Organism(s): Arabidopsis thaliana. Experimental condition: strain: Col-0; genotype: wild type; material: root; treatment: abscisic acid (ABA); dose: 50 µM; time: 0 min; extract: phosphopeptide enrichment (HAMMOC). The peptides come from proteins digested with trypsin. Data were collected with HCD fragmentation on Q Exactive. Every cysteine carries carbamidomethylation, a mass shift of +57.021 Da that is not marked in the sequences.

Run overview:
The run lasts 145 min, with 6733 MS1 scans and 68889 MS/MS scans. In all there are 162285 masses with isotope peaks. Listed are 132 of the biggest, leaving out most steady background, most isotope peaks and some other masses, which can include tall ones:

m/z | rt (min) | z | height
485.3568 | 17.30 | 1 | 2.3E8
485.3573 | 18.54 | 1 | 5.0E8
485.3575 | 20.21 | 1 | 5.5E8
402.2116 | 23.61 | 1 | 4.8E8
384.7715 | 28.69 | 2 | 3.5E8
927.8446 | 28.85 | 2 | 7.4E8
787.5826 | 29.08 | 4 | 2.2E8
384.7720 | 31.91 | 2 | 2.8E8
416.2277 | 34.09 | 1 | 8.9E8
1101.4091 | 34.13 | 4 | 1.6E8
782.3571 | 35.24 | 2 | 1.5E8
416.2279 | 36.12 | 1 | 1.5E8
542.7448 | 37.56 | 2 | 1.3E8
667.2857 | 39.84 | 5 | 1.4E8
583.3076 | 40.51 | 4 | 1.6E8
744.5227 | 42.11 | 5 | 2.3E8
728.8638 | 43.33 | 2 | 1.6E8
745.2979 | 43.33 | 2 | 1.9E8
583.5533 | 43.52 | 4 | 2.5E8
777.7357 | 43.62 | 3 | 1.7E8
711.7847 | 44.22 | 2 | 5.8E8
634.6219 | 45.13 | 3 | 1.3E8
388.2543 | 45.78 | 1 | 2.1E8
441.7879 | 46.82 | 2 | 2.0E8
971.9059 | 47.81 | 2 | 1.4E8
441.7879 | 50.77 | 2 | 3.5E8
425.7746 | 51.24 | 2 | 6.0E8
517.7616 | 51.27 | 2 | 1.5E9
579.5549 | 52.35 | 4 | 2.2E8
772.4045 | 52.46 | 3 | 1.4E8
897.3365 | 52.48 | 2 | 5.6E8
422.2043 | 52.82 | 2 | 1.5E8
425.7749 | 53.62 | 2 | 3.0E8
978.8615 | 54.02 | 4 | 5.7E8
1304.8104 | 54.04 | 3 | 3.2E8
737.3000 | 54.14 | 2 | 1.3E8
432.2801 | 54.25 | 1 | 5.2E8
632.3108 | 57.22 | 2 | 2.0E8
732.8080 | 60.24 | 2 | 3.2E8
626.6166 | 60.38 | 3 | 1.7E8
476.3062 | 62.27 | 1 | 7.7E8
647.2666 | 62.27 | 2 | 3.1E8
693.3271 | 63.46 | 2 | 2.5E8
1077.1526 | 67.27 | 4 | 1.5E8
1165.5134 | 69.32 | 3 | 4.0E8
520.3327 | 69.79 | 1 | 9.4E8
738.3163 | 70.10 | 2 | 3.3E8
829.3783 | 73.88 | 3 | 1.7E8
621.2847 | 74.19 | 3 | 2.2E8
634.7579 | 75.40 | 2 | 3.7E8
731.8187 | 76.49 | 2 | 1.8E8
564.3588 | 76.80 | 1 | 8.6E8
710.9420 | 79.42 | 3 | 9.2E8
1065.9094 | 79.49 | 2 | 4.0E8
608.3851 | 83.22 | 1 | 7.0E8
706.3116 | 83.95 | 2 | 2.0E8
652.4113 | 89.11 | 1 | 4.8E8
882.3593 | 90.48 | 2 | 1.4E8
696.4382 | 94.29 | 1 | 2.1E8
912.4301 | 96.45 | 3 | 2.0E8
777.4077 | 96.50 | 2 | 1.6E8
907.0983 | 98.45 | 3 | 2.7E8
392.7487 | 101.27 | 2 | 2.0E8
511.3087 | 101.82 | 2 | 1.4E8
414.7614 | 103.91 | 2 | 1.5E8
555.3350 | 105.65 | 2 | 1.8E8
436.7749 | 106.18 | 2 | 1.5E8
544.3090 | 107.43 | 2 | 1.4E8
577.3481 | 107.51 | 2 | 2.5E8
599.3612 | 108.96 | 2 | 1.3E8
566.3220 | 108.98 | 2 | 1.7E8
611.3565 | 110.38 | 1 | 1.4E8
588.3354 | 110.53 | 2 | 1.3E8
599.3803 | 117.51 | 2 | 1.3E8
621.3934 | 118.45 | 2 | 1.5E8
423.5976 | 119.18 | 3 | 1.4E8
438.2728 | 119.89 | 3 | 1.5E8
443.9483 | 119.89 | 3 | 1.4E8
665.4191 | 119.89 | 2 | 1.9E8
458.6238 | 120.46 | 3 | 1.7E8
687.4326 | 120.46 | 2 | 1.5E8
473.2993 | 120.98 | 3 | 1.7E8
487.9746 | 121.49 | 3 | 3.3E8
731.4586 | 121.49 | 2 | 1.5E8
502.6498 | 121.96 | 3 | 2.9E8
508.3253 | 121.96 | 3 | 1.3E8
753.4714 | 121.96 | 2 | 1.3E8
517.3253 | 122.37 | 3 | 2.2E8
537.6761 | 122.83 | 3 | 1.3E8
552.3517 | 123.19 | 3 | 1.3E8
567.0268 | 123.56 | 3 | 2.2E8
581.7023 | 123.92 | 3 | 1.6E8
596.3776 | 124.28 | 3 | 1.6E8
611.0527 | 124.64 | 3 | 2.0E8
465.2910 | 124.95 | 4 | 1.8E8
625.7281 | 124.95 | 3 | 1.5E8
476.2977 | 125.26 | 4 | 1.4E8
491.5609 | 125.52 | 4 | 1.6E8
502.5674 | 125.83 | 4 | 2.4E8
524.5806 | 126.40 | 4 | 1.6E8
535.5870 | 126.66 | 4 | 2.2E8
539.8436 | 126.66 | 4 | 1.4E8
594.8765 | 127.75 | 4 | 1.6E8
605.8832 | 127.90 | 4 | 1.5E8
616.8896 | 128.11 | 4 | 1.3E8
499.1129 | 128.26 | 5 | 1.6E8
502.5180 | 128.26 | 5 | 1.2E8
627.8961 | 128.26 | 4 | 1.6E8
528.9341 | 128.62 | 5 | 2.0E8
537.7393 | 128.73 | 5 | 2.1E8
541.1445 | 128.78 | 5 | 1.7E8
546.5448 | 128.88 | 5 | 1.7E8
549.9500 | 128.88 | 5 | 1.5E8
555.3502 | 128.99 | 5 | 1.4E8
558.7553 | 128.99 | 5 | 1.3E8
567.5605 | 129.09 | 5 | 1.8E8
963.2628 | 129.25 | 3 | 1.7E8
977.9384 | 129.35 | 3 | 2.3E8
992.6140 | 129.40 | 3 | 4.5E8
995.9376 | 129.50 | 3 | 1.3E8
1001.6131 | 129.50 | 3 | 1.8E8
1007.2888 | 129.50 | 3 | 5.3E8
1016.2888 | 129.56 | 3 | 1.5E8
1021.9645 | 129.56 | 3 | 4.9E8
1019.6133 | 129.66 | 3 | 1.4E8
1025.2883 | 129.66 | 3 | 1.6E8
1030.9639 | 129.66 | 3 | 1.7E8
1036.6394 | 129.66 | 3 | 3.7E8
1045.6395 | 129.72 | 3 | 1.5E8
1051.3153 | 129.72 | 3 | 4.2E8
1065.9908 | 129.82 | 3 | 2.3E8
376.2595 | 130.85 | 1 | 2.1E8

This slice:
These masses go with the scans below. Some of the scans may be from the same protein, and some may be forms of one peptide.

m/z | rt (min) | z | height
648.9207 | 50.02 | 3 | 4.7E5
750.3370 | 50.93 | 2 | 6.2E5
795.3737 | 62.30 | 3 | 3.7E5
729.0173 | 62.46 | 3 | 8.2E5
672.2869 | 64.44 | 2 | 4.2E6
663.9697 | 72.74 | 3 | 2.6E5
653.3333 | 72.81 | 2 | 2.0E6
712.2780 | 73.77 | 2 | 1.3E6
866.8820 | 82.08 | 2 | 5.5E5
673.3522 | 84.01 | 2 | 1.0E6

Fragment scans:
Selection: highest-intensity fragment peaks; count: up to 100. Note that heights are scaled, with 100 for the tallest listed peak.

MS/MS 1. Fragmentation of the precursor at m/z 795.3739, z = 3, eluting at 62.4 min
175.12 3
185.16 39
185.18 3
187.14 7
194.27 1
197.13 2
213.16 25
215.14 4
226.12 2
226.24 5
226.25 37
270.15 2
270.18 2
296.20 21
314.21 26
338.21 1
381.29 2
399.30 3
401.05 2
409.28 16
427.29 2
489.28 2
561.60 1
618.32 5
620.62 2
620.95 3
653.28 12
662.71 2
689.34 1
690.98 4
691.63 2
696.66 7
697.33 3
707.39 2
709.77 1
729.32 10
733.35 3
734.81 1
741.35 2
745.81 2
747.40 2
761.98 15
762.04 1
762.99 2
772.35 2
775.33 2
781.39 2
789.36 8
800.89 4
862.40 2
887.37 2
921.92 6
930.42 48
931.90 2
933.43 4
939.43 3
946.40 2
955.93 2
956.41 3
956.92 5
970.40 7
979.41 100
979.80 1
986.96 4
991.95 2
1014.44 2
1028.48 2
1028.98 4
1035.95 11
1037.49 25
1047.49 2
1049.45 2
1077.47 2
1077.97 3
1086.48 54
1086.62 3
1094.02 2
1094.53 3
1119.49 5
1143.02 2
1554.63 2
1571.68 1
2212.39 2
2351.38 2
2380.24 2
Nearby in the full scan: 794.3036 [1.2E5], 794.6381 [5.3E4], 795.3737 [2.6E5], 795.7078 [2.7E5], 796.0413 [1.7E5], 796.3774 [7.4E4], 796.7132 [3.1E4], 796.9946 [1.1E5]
Interpreted peaks: 175.12 is y1, 489.28 is y4, 618.32 is y5, 733.35 is y6, 862.40 is y7, 933.43 is y8, 1119.49 is y10, 887.37 is y15++, 979.41 is y17++, 1035.95 is y18++, 1086.48 is y19++, 1143.02 is y20++, 213.16 is b2, 314.21 is b3, 427.29 is b4, 930.42 is y17-H3PO4++, 970.40 is y17-H2O++, 986.96 is y18-H3PO4++, 1037.49 is y19-H3PO4++, 1077.47 is y19-H2O++, 1094.02 is y20-H3PO4++, 296.20 is b3-H2O, 409.28 is b4-H2O, 185.16 is a2, 399.30 is a4, 789.36 is prec-H2O+++, 187.14 is int(IT-CO), 197.13 is int(IT-H2O), 215.14 is int(IT), 1077.97 is y19-H2O++ iso1, 1094.53 is y20-H3PO4++ iso1
Interpretation: VITLPSTTRES[+79.9663]GEAEDENVTR (65%); alternatively VITLPST[+79.9663]TRESGEAEDENVTR (15%); alternatively VITLPSTT[+79.9663]RESGEAEDENVTR (15%)
From: Protein S-acyltransferase 8 (PAT08, Q9SB58)

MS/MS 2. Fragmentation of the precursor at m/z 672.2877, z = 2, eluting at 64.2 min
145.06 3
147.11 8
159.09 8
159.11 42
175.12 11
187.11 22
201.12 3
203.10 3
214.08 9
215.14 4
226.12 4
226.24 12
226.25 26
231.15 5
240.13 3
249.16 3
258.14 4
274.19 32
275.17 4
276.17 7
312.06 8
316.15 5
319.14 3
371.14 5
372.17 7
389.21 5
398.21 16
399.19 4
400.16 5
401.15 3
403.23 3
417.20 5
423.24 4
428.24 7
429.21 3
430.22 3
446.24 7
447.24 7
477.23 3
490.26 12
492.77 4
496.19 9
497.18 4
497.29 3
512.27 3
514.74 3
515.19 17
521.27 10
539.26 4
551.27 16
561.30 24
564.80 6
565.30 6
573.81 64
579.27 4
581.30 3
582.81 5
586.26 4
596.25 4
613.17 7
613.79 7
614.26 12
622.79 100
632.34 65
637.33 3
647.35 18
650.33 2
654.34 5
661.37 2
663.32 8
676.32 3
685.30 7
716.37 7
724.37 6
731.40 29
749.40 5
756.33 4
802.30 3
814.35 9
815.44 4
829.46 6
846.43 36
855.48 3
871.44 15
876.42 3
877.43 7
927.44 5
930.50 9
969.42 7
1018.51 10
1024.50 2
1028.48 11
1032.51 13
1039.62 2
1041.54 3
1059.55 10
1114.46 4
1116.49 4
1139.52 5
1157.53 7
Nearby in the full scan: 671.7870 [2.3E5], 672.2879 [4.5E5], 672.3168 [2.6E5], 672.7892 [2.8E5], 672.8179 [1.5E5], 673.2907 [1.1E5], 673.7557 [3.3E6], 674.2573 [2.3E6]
Interpreted peaks: 175.12 is y1, 274.19 is y2, 389.21 is y3, 490.26 is y4, 561.30 is y5, 632.34 is y6, 731.40 is y7, 846.43 is y8, 1032.51 is y9, 145.06 is b2, 312.06 is b3, 613.17 is b5, 551.27 is y10-H3PO4++, 214.08 is b3-H3PO4, 400.16 is b4-H3PO4, 515.19 is b5-H3PO4, 614.26 is b6-H3PO4, 685.30 is b7-H3PO4, 756.33 is b8-H3PO4, 316.15 is int(TDV), 159.09 is imm W
Interpretation: SGS[+79.9663]WDVAATDVR (98%)
From: Protein S-acyltransferase 8 (PAT08, Q9SB58)

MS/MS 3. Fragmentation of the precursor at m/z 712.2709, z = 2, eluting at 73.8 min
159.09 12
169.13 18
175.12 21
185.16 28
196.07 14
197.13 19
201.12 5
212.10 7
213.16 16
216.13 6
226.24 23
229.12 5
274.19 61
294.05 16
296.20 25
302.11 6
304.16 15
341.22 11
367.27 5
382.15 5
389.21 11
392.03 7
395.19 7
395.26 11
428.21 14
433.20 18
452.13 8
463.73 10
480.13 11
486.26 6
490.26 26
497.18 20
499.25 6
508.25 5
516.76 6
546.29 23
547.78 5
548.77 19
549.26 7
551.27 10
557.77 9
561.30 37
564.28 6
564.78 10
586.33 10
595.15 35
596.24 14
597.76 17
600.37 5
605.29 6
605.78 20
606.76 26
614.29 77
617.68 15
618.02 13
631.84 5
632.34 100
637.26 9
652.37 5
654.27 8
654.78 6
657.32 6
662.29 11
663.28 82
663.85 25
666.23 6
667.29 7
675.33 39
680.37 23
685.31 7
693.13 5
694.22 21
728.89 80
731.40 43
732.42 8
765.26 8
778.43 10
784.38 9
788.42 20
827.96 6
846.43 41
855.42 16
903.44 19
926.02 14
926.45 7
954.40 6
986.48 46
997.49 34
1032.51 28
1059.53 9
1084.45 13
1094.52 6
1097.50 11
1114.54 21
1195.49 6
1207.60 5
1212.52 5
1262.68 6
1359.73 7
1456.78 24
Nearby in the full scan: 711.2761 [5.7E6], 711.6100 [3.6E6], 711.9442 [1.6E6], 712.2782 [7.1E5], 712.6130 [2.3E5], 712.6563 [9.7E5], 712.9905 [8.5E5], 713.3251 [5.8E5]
Relative to scan 2, this peptide measures about 79.97 Da heavier. The peaks in common include scan 2's y2, y3, y4, y5, y6, y7, y8 and y9. Shifted by that mass: scan 2's b3 to 392.03, b5 to 693.13.
Interpreted peaks: 175.12 is y1, 274.19 is y2, 389.21 is y3, 490.26 is y4, 561.30 is y5, 632.34 is y6, 731.40 is y7, 846.43 is y8, 1032.51 is y9, 516.76 is y9++, 392.03 is b3, 693.13 is b5, 508.25 is y9-NH3++, 551.27 is y10-H3PO4++, 294.05 is b3-H3PO4, 480.13 is b4-H3PO4, 595.15 is b5-H3PO4, 694.22 is b6-H3PO4, 765.26 is b7-H3PO4, 663.28 is prec-H3PO4++, 159.09 is imm W
Interpretation: S[+79.9663]GS[+79.9663]WDVAATDVR (99%)
From: Protein S-acyltransferase 8 (PAT08, Q9SB58)
Probably co-isolated: KPEDGSAVAAAPVVVPPPVEEAHPVEKK (4+, m/z 712.64): 600.37 is y5, 685.31 is b7, 784.38 is b8, 855.42 is b9, 997.49 is b11, 1359.73 is y12, 1456.78 is y13

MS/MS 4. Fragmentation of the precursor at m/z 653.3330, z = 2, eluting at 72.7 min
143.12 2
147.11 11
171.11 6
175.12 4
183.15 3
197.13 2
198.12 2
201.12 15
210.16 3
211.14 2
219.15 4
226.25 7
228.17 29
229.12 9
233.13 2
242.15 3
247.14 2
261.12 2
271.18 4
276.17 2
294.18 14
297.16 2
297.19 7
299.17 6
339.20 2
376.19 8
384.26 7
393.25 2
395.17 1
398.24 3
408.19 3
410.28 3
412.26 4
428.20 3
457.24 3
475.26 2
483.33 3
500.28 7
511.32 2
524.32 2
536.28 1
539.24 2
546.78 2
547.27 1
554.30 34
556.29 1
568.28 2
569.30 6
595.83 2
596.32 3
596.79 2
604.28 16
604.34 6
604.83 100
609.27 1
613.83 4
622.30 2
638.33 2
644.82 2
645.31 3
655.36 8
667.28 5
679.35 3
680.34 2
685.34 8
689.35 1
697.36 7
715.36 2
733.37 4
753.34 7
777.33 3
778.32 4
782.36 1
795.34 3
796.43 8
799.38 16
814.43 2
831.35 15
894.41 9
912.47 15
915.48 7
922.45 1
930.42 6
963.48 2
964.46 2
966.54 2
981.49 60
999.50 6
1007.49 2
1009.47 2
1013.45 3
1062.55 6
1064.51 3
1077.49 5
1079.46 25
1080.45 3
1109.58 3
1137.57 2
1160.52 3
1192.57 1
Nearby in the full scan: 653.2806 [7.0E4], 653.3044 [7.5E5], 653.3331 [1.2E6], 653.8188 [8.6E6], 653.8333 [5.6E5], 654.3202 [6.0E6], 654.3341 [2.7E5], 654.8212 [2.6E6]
Interpreted peaks: 175.12 is y1, 500.28 is y4, 667.28 is y5, 795.34 is y6, 894.41 is y7, 1007.49 is y8, 1064.51 is y9, 568.28 is y10++, 1192.57 is y11, 596.79 is y11++, 171.11 is b2, 242.15 is b3, 299.17 is b4, 412.26 is b5, 511.32 is b6, 697.36 is y6-H3PO4, 777.33 is y6-H2O, 778.32 is y6-NH3, 796.43 is y7-H3PO4, 966.54 is y9-H3PO4, 999.50 is b10-NH3, 143.12 is a2, 271.18 is a4, 384.26 is a5, 483.33 is a6, 604.34 is prec-H3PO4++, 644.82 is prec-NH3++
Interpretation: LGAGLVQS[+79.9663]PLDR (99%)
From: hypothetical protein (At5g53420, A0A654GAV7)

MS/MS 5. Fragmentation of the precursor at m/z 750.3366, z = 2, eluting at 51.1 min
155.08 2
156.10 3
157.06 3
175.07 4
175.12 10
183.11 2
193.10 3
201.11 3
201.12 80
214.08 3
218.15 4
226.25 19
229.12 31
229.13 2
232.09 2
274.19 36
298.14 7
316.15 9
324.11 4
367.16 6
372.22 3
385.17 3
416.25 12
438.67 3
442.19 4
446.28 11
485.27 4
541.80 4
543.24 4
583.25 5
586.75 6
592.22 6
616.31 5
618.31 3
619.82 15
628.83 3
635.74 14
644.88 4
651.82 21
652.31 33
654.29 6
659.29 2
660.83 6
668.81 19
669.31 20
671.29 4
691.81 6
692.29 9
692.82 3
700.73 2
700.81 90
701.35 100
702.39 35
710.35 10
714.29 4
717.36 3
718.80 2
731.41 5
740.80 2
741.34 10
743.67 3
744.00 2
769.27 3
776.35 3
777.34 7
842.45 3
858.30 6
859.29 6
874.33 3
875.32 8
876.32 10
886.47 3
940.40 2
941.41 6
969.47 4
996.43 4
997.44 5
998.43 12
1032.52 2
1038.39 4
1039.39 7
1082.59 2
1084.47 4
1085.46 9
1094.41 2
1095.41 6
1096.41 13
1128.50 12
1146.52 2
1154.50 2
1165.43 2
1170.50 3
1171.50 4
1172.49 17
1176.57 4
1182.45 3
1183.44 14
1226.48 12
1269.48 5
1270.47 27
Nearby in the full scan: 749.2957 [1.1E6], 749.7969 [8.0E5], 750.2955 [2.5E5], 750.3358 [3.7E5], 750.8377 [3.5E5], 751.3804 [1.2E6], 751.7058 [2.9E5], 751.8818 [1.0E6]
Relative to scan 3, this peptide measures about 76.13 Da heavier. Recurring here: that scan's y1, y2, y7 and y9. Moved by the same mass: that scan's b5 to 769.27 (b6 here).
Interpreted peaks: 175.12 is y1, 274.19 is y2, 731.41 is y7, 1032.52 is y9, 1176.57 is y11, 324.11 is b2, 769.27 is b6, 1226.48 is b11, 671.29 is b6-H3PO4, 1128.50 is b11-H3PO4, 654.29 is b12-H2O++, 701.35 is prec-H3PO4++, 741.34 is prec-H2O++, 298.14 is int(TDV-H2O), 316.15 is int(TDV)
Interpretation: RS[+79.9663]GSWDVAATDVR (85%)
From: Protein S-acyltransferase 8 (PAT08, Q9SB58)

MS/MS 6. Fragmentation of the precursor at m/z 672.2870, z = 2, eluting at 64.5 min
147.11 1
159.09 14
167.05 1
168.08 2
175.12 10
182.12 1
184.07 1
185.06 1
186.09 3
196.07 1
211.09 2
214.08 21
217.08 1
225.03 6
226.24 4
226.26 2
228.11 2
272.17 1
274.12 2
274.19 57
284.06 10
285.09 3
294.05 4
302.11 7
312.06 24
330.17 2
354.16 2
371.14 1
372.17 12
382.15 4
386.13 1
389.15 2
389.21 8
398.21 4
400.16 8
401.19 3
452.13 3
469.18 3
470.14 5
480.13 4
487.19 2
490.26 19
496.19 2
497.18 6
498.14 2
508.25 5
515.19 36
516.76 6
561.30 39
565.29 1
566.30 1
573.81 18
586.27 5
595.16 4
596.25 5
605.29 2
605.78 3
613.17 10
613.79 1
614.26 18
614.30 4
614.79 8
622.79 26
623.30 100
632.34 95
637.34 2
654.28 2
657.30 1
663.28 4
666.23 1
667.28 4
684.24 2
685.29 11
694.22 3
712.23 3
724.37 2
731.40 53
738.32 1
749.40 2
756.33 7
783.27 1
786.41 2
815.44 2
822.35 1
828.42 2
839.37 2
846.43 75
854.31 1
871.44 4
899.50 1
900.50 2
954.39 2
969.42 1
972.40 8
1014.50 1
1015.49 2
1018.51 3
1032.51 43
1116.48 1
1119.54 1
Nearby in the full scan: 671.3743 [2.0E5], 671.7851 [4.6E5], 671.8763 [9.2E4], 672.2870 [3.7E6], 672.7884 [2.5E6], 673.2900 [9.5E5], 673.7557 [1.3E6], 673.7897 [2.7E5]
Same precursor as scan 2 and at about the same time. A modification may sit on another residue here, which would move the fragments between the two sites. Shared peaks include scan 2's y2, y3, y4, y5, y6, y7, y8 and y9.
Interpreted peaks: 175.12 is y1, 274.19 is y2, 389.21 is y3, 490.26 is y4, 561.30 is y5, 632.34 is y6, 731.40 is y7, 846.43 is y8, 1032.51 is y9, 516.76 is y9++, 1119.54 is y10, 225.03 is b2, 312.06 is b3, 498.14 is b4, 613.17 is b5, 712.23 is b6, 783.27 is b7, 854.31 is b8, 828.42 is y8-H2O, 1014.50 is y9-H2O, 1015.49 is y9-NH3, 508.25 is y9-NH3++, 214.08 is b3-H3PO4, 294.05 is b3-H2O, 400.16 is b4-H3PO4, 480.13 is b4-H2O, 515.19 is b5-H3PO4, 595.16 is b5-H2O, 614.26 is b6-H3PO4, 694.22 is b6-H2O, 685.29 is b7-H3PO4, 756.33 is b8-H3PO4, 972.40 is b10-H3PO4, 284.06 is a3, 470.14 is a4, 684.24 is a6, 623.30 is prec-H3PO4++, 663.28 is prec-H2O++, 217.08 is int(TD), 274.12 is int(SW), 302.11 is int(WD), 371.14 is int(SWD-H2O), 389.15 is int(SWD), 159.09 is imm W
Interpretation: S[+79.9663]GSWDVAATDVR (98%)
From: Protein S-acyltransferase 8 (PAT08, Q9SB58)

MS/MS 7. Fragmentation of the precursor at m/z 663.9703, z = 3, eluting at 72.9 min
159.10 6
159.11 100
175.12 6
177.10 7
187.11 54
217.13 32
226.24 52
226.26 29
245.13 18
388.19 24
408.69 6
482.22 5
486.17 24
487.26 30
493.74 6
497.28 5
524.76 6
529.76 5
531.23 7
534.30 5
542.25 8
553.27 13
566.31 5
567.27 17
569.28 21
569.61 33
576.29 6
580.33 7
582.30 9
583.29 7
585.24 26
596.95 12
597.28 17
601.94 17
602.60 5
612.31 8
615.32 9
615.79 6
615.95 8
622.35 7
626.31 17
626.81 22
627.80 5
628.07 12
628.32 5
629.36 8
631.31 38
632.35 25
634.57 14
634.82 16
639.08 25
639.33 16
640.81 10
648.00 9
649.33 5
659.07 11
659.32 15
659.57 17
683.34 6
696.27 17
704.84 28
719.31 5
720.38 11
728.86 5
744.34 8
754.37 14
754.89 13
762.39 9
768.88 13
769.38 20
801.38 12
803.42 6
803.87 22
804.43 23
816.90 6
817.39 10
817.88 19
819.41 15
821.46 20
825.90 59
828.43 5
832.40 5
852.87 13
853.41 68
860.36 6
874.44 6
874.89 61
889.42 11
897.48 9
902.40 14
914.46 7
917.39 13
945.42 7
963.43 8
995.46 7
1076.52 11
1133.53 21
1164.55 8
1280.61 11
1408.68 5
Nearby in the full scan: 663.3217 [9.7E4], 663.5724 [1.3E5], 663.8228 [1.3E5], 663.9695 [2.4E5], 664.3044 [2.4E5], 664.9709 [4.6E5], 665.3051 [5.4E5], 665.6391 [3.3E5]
Interpreted peaks: 629.36 is y5, 583.29 is y10++, 626.81 is y11++, 683.34 is y12++, 769.38 is y14++, 852.87 is y15++, 902.40 is y16++, 601.94 is y16+++, 187.11 is b2, 995.46 is b10, 534.30 is y10-H3PO4++, 720.38 is y14-H3PO4++, 803.87 is y15-H3PO4++, 853.41 is y16-H3PO4++, 897.48 is b10-H3PO4, 159.11 is a2, 631.31 is prec-H3PO4+++
Interpretation: SVVS[+79.9663]GDLSGLAQS[+79.9663]PQKEK (90%)
From: Sporulation-specific protein (At1g22060, F4HZS8)

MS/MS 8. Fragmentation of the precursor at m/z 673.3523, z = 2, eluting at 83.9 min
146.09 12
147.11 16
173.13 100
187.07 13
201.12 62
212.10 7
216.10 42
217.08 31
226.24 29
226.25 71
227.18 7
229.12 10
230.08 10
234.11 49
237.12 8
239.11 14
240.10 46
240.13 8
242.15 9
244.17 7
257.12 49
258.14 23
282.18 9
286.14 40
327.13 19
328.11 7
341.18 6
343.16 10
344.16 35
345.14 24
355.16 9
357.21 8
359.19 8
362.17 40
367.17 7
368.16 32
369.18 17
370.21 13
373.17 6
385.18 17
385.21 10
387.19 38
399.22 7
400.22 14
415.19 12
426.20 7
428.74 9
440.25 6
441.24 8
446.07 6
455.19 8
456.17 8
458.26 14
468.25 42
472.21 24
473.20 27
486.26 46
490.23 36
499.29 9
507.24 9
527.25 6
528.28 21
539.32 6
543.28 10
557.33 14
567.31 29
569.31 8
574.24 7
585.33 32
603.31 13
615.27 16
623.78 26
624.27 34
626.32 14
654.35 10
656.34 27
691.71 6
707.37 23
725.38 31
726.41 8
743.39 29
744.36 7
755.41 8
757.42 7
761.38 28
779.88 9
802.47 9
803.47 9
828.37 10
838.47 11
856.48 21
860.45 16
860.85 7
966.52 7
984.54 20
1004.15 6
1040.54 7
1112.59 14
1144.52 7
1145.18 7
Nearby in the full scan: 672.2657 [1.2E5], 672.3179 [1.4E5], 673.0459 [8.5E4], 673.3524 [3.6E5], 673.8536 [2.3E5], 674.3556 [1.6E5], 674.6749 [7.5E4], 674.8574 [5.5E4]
Interpreted peaks: 234.11 is y2, 362.17 is y3, 490.23 is y4, 603.31 is y5, 761.38 is y7, 860.45 is y8, 201.12 is b2, 258.14 is b3, 387.19 is b4, 486.26 is b5, 585.33 is b6, 743.39 is b8, 856.48 is b9, 984.54 is b10, 1112.59 is b11, 216.10 is y2-H2O, 217.08 is y2-NH3, 344.16 is y3-H2O, 345.14 is y3-NH3, 472.21 is y4-H2O, 473.20 is y4-NH3, 656.34 is y6-H2O, 744.36 is y7-NH3, 240.13 is b3-H2O, 369.18 is b4-H2O, 468.25 is b5-H2O, 567.31 is b6-H2O, 654.35 is b7-H2O, 725.38 is b8-H2O, 838.47 is b9-H2O, 966.52 is b10-H2O, 173.13 is a2, 359.19 is a4, 458.26 is a5, 557.33 is a6, 187.07 is int(GE), 229.12 is int(EV), 242.15 is int(IQ), 257.12 is int(QQ), 286.14 is int(GEV), 357.21 is int(VVSA), 370.21 is int(IQQ), 385.18 is int(QQQ), 385.21 is int(GEVV), 399.22 is int(IGEV), 400.22 is int(SAIQ)
Interpretation: SIGEVVSAIQQQS (99%)
From: Methylthioribose kinase (MTK, Q9C6D2)

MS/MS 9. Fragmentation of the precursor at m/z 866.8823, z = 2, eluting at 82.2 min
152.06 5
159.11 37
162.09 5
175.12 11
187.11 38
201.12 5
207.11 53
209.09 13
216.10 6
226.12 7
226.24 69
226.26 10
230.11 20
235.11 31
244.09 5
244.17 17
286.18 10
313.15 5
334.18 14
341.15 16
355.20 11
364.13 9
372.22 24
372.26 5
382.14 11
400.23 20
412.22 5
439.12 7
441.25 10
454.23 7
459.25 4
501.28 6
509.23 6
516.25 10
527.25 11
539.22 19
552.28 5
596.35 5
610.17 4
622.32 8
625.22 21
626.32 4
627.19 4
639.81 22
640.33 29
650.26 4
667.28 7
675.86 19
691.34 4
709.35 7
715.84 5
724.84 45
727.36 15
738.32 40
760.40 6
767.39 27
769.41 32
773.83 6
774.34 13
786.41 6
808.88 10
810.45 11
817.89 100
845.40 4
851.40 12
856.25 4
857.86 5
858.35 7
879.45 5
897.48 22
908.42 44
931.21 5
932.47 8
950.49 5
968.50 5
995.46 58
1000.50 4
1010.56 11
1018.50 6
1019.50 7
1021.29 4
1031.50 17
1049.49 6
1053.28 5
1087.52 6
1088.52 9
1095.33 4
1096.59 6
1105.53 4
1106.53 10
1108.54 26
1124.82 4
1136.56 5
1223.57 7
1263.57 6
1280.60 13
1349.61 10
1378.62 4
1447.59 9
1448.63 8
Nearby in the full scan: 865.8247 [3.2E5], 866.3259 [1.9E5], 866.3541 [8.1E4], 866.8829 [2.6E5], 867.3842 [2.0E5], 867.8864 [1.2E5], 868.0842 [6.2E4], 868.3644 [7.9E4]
Compared with scan 7, the neutral mass is about 257.14 Da lighter. The peaks in common include scan 7's b2. Moved by the same mass, divided by the ion's charge: that scan's y5 to 372.22 (y3 here), y16++ to 773.83 (y14++ here).
Interpreted peaks: 372.22 is y3, 539.22 is y4, 667.28 is y5, 851.40 is y7, 908.42 is y8, 1108.54 is y10, 1223.57 is y11, 1447.59 is y13, 773.83 is y14++, 187.11 is b2, 286.18 is b3, 625.22 is b6, 441.25 is y4-H3PO4, 650.26 is y5-NH3, 810.45 is y8-H3PO4, 1010.56 is y10-H3PO4, 1349.61 is y13-H3PO4, 724.84 is y14-H3PO4++, 355.20 is b4-H3PO4, 412.22 is b5-H3PO4, 527.25 is b6-H3PO4, 640.33 is b7-H3PO4, 727.36 is b8-H3PO4, 968.50 is b11-H3PO4, 1263.57 is b13-H3PO4, 159.11 is a2, 817.89 is prec-H3PO4++, 201.12 is int(LS), 226.12 is int(PQ), 439.12 is int(VS[+79.9663]GD)
Interpretation: SVVS[+79.9663]GDLSGLAQS[+79.9663]PQK (99%)
From: Sporulation-specific protein (At1g22060, F4HZS8)

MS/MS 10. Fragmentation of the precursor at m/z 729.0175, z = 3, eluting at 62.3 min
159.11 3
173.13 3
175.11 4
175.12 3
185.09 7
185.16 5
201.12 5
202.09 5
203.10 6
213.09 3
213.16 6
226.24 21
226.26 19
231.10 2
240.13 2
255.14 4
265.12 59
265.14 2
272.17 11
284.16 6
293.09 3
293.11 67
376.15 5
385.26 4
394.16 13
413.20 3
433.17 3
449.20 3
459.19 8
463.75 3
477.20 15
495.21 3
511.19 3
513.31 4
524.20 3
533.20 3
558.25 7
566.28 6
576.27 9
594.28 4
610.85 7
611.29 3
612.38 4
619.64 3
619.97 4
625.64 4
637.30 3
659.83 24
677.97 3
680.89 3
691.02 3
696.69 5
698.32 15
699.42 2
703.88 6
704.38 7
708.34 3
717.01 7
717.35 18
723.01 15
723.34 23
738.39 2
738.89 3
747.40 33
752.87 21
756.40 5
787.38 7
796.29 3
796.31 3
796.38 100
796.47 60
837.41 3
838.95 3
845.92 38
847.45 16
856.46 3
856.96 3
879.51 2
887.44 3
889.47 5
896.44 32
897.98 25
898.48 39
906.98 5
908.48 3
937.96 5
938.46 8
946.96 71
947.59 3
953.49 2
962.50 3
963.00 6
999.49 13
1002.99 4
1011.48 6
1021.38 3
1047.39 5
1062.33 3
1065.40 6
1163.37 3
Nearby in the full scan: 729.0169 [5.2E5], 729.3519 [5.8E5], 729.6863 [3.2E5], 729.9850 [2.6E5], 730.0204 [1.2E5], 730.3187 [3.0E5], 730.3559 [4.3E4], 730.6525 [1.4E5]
Interpreted peaks: 175.12 is y1, 272.17 is y2, 385.26 is y3, 513.31 is y4, 612.38 is y5, 699.42 is y6, 796.47 is y7, 659.83 is y11++, 717.35 is y12++, 752.87 is y13++, 796.38 is y14++, 845.92 is y15++, 896.44 is y16++, 946.96 is y17++, 1011.48 is y18++, 293.11 is b2, 394.16 is b3, 495.21 is b4, 594.28 is b5, 255.14 is y2-NH3, 879.51 is y8-H3PO4, 610.85 is y11-H3PO4++, 708.34 is y12-H2O++, 703.88 is y13-H3PO4++, 747.40 is y14-H3PO4++, 787.38 is y14-H2O++, 837.41 is y15-NH3++, 847.45 is y16-H3PO4++, 887.44 is y16-H2O++, 897.98 is y17-H3PO4++, 937.96 is y17-H2O++, 938.46 is y17-NH3++, 962.50 is y18-H3PO4++, 376.15 is b3-H2O, 477.20 is b4-H2O, 576.27 is b5-H2O, 265.12 is a2, 566.28 is a5, 723.01 is prec-H2O+++, 723.34 is prec-NH3+++, 173.13 is int(TV-CO), 175.11 is int(TT-CO), 185.09 is int(PS), 201.12 is int(TV), 203.10 is int(TT), 213.09 is int(ET-H2O), 231.10 is int(ET), 284.16 is int(PSV), 704.38 is y13-H3PO4++ iso1, 898.48 is y17-H3PO4++ iso1, 963.00 is y18-H3PO4++ iso1
Interpretation: YETTVSADGRQT[+79.9663]PSVQIPR (99%)
From: Protein S-acyltransferase 8 (PAT08, Q9SB58)

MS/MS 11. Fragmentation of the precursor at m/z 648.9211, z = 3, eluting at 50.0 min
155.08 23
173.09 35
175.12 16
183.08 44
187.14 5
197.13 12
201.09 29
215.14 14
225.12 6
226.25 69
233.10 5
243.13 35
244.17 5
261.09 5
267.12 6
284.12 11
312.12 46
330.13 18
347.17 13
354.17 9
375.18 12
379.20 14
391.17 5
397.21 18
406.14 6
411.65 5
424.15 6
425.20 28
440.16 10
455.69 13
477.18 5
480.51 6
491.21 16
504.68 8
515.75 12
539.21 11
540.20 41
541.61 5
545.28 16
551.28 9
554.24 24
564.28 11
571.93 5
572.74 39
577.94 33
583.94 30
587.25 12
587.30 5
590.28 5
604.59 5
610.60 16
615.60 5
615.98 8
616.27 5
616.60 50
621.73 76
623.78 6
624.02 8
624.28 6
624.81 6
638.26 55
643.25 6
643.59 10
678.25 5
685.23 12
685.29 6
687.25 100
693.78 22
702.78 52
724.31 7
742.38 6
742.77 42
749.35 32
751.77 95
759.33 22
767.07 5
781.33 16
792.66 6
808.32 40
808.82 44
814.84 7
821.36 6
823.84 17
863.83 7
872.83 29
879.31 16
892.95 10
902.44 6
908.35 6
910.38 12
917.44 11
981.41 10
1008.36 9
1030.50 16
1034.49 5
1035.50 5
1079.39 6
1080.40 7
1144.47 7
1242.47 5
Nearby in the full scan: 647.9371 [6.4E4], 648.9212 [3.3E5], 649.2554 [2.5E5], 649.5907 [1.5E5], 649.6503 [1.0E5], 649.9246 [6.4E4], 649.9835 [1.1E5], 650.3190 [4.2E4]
Interpreted peaks: 175.12 is y1, 347.17 is y3, 685.23 is y6, 411.65 is y7++, 879.31 is y8, 440.16 is y8++, 1008.36 is y9, 504.68 is y9++, 1079.39 is y10, 540.20 is y10++, 621.73 is y11++, 687.25 is y12++, 751.77 is y13++, 808.32 is y14++, 539.21 is y14+++, 872.83 is y15++, 908.35 is y16++, 201.09 is b2, 330.13 is b3, 587.25 is y6-H3PO4, 724.31 is y7-H3PO4, 781.33 is y8-H3PO4, 391.17 is y8-H3PO4++, 910.38 is y9-H3PO4, 455.69 is y9-H3PO4++, 981.41 is y10-H3PO4, 491.21 is y10-H3PO4++, 1144.47 is y11-H3PO4, 572.74 is y11-H3PO4++, 638.26 is y12-H3PO4++, 678.25 is y12-H2O++, 702.78 is y13-H3PO4++, 742.77 is y13-H2O++, 759.33 is y14-H3PO4++, 823.84 is y15-H3PO4++, 863.83 is y15-H2O++, 183.08 is b2-H2O, 312.12 is b3-H2O, 425.20 is b4-H2O, 554.24 is b5-H2O, 685.29 is b6-H2O, 173.09 is a2, 643.25 is prec-NH3+++, 215.14 is int(EL-CO), 225.12 is int(EL-H2O), 233.10 is int(EM-CO), 243.13 is int(EL), 261.09 is int(EM), 406.14 is int(EMY-H2O), 424.15 is int(EMY), 808.82 is y14++ iso1, 1080.40 is y10 iso1
Interpretation: EAELEMYAEGHGNS[+79.9663]GDR (99%)
From: Protein BRASSINOSTEROID INSENSITIVE 1 (BRI1, O22476)

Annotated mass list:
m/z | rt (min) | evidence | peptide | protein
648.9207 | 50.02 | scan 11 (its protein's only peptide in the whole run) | EAELEMYAEGHGNS[+79.9663]GDR | BRI1 (rests on one peptide)
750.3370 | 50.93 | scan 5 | RS[+79.9663]GSWDVAATDVR | PAT08
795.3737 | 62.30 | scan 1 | VITLPSTTRES[+79.9663]GEAEDENVTR (site uncertain) | PAT08
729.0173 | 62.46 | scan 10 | YETTVSADGRQT[+79.9663]PSVQIPR | PAT08
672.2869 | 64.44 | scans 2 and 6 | S[+79.9663]GSWDVAATDVR | PAT08
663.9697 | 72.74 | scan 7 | SVVS[+79.9663]GDLSGLAQS[+79.9663]PQKEK | Sporulation-specific protein (F4HZS8)
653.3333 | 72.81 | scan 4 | LGAGLVQS[+79.9663]PLDR | hypothetical protein (A0A654GAV7)
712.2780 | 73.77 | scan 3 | S[+79.9663]GS[+79.9663]WDVAATDVR | PAT08
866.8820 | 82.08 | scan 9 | SVVS[+79.9663]GDLSGLAQS[+79.9663]PQK | Sporulation-specific protein (F4HZS8)
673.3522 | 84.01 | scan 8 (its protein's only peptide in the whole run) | SIGEVVSAIQQQS | MTK (rests on one peptide)

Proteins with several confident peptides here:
- Scans 1, 2, 3, 5, 6 and 10: 4 peptides of Protein S-acyltransferase 8 (PAT08, Q9SB58). These scans cover residues 104-122, 305-325 and 382-394 of its 407 residues.
- Scans 7 and 9: 2 peptides of Sporulation-specific protein (At1g22060, F4HZS8). These scans cover residues 249-266 of its 1999 residues.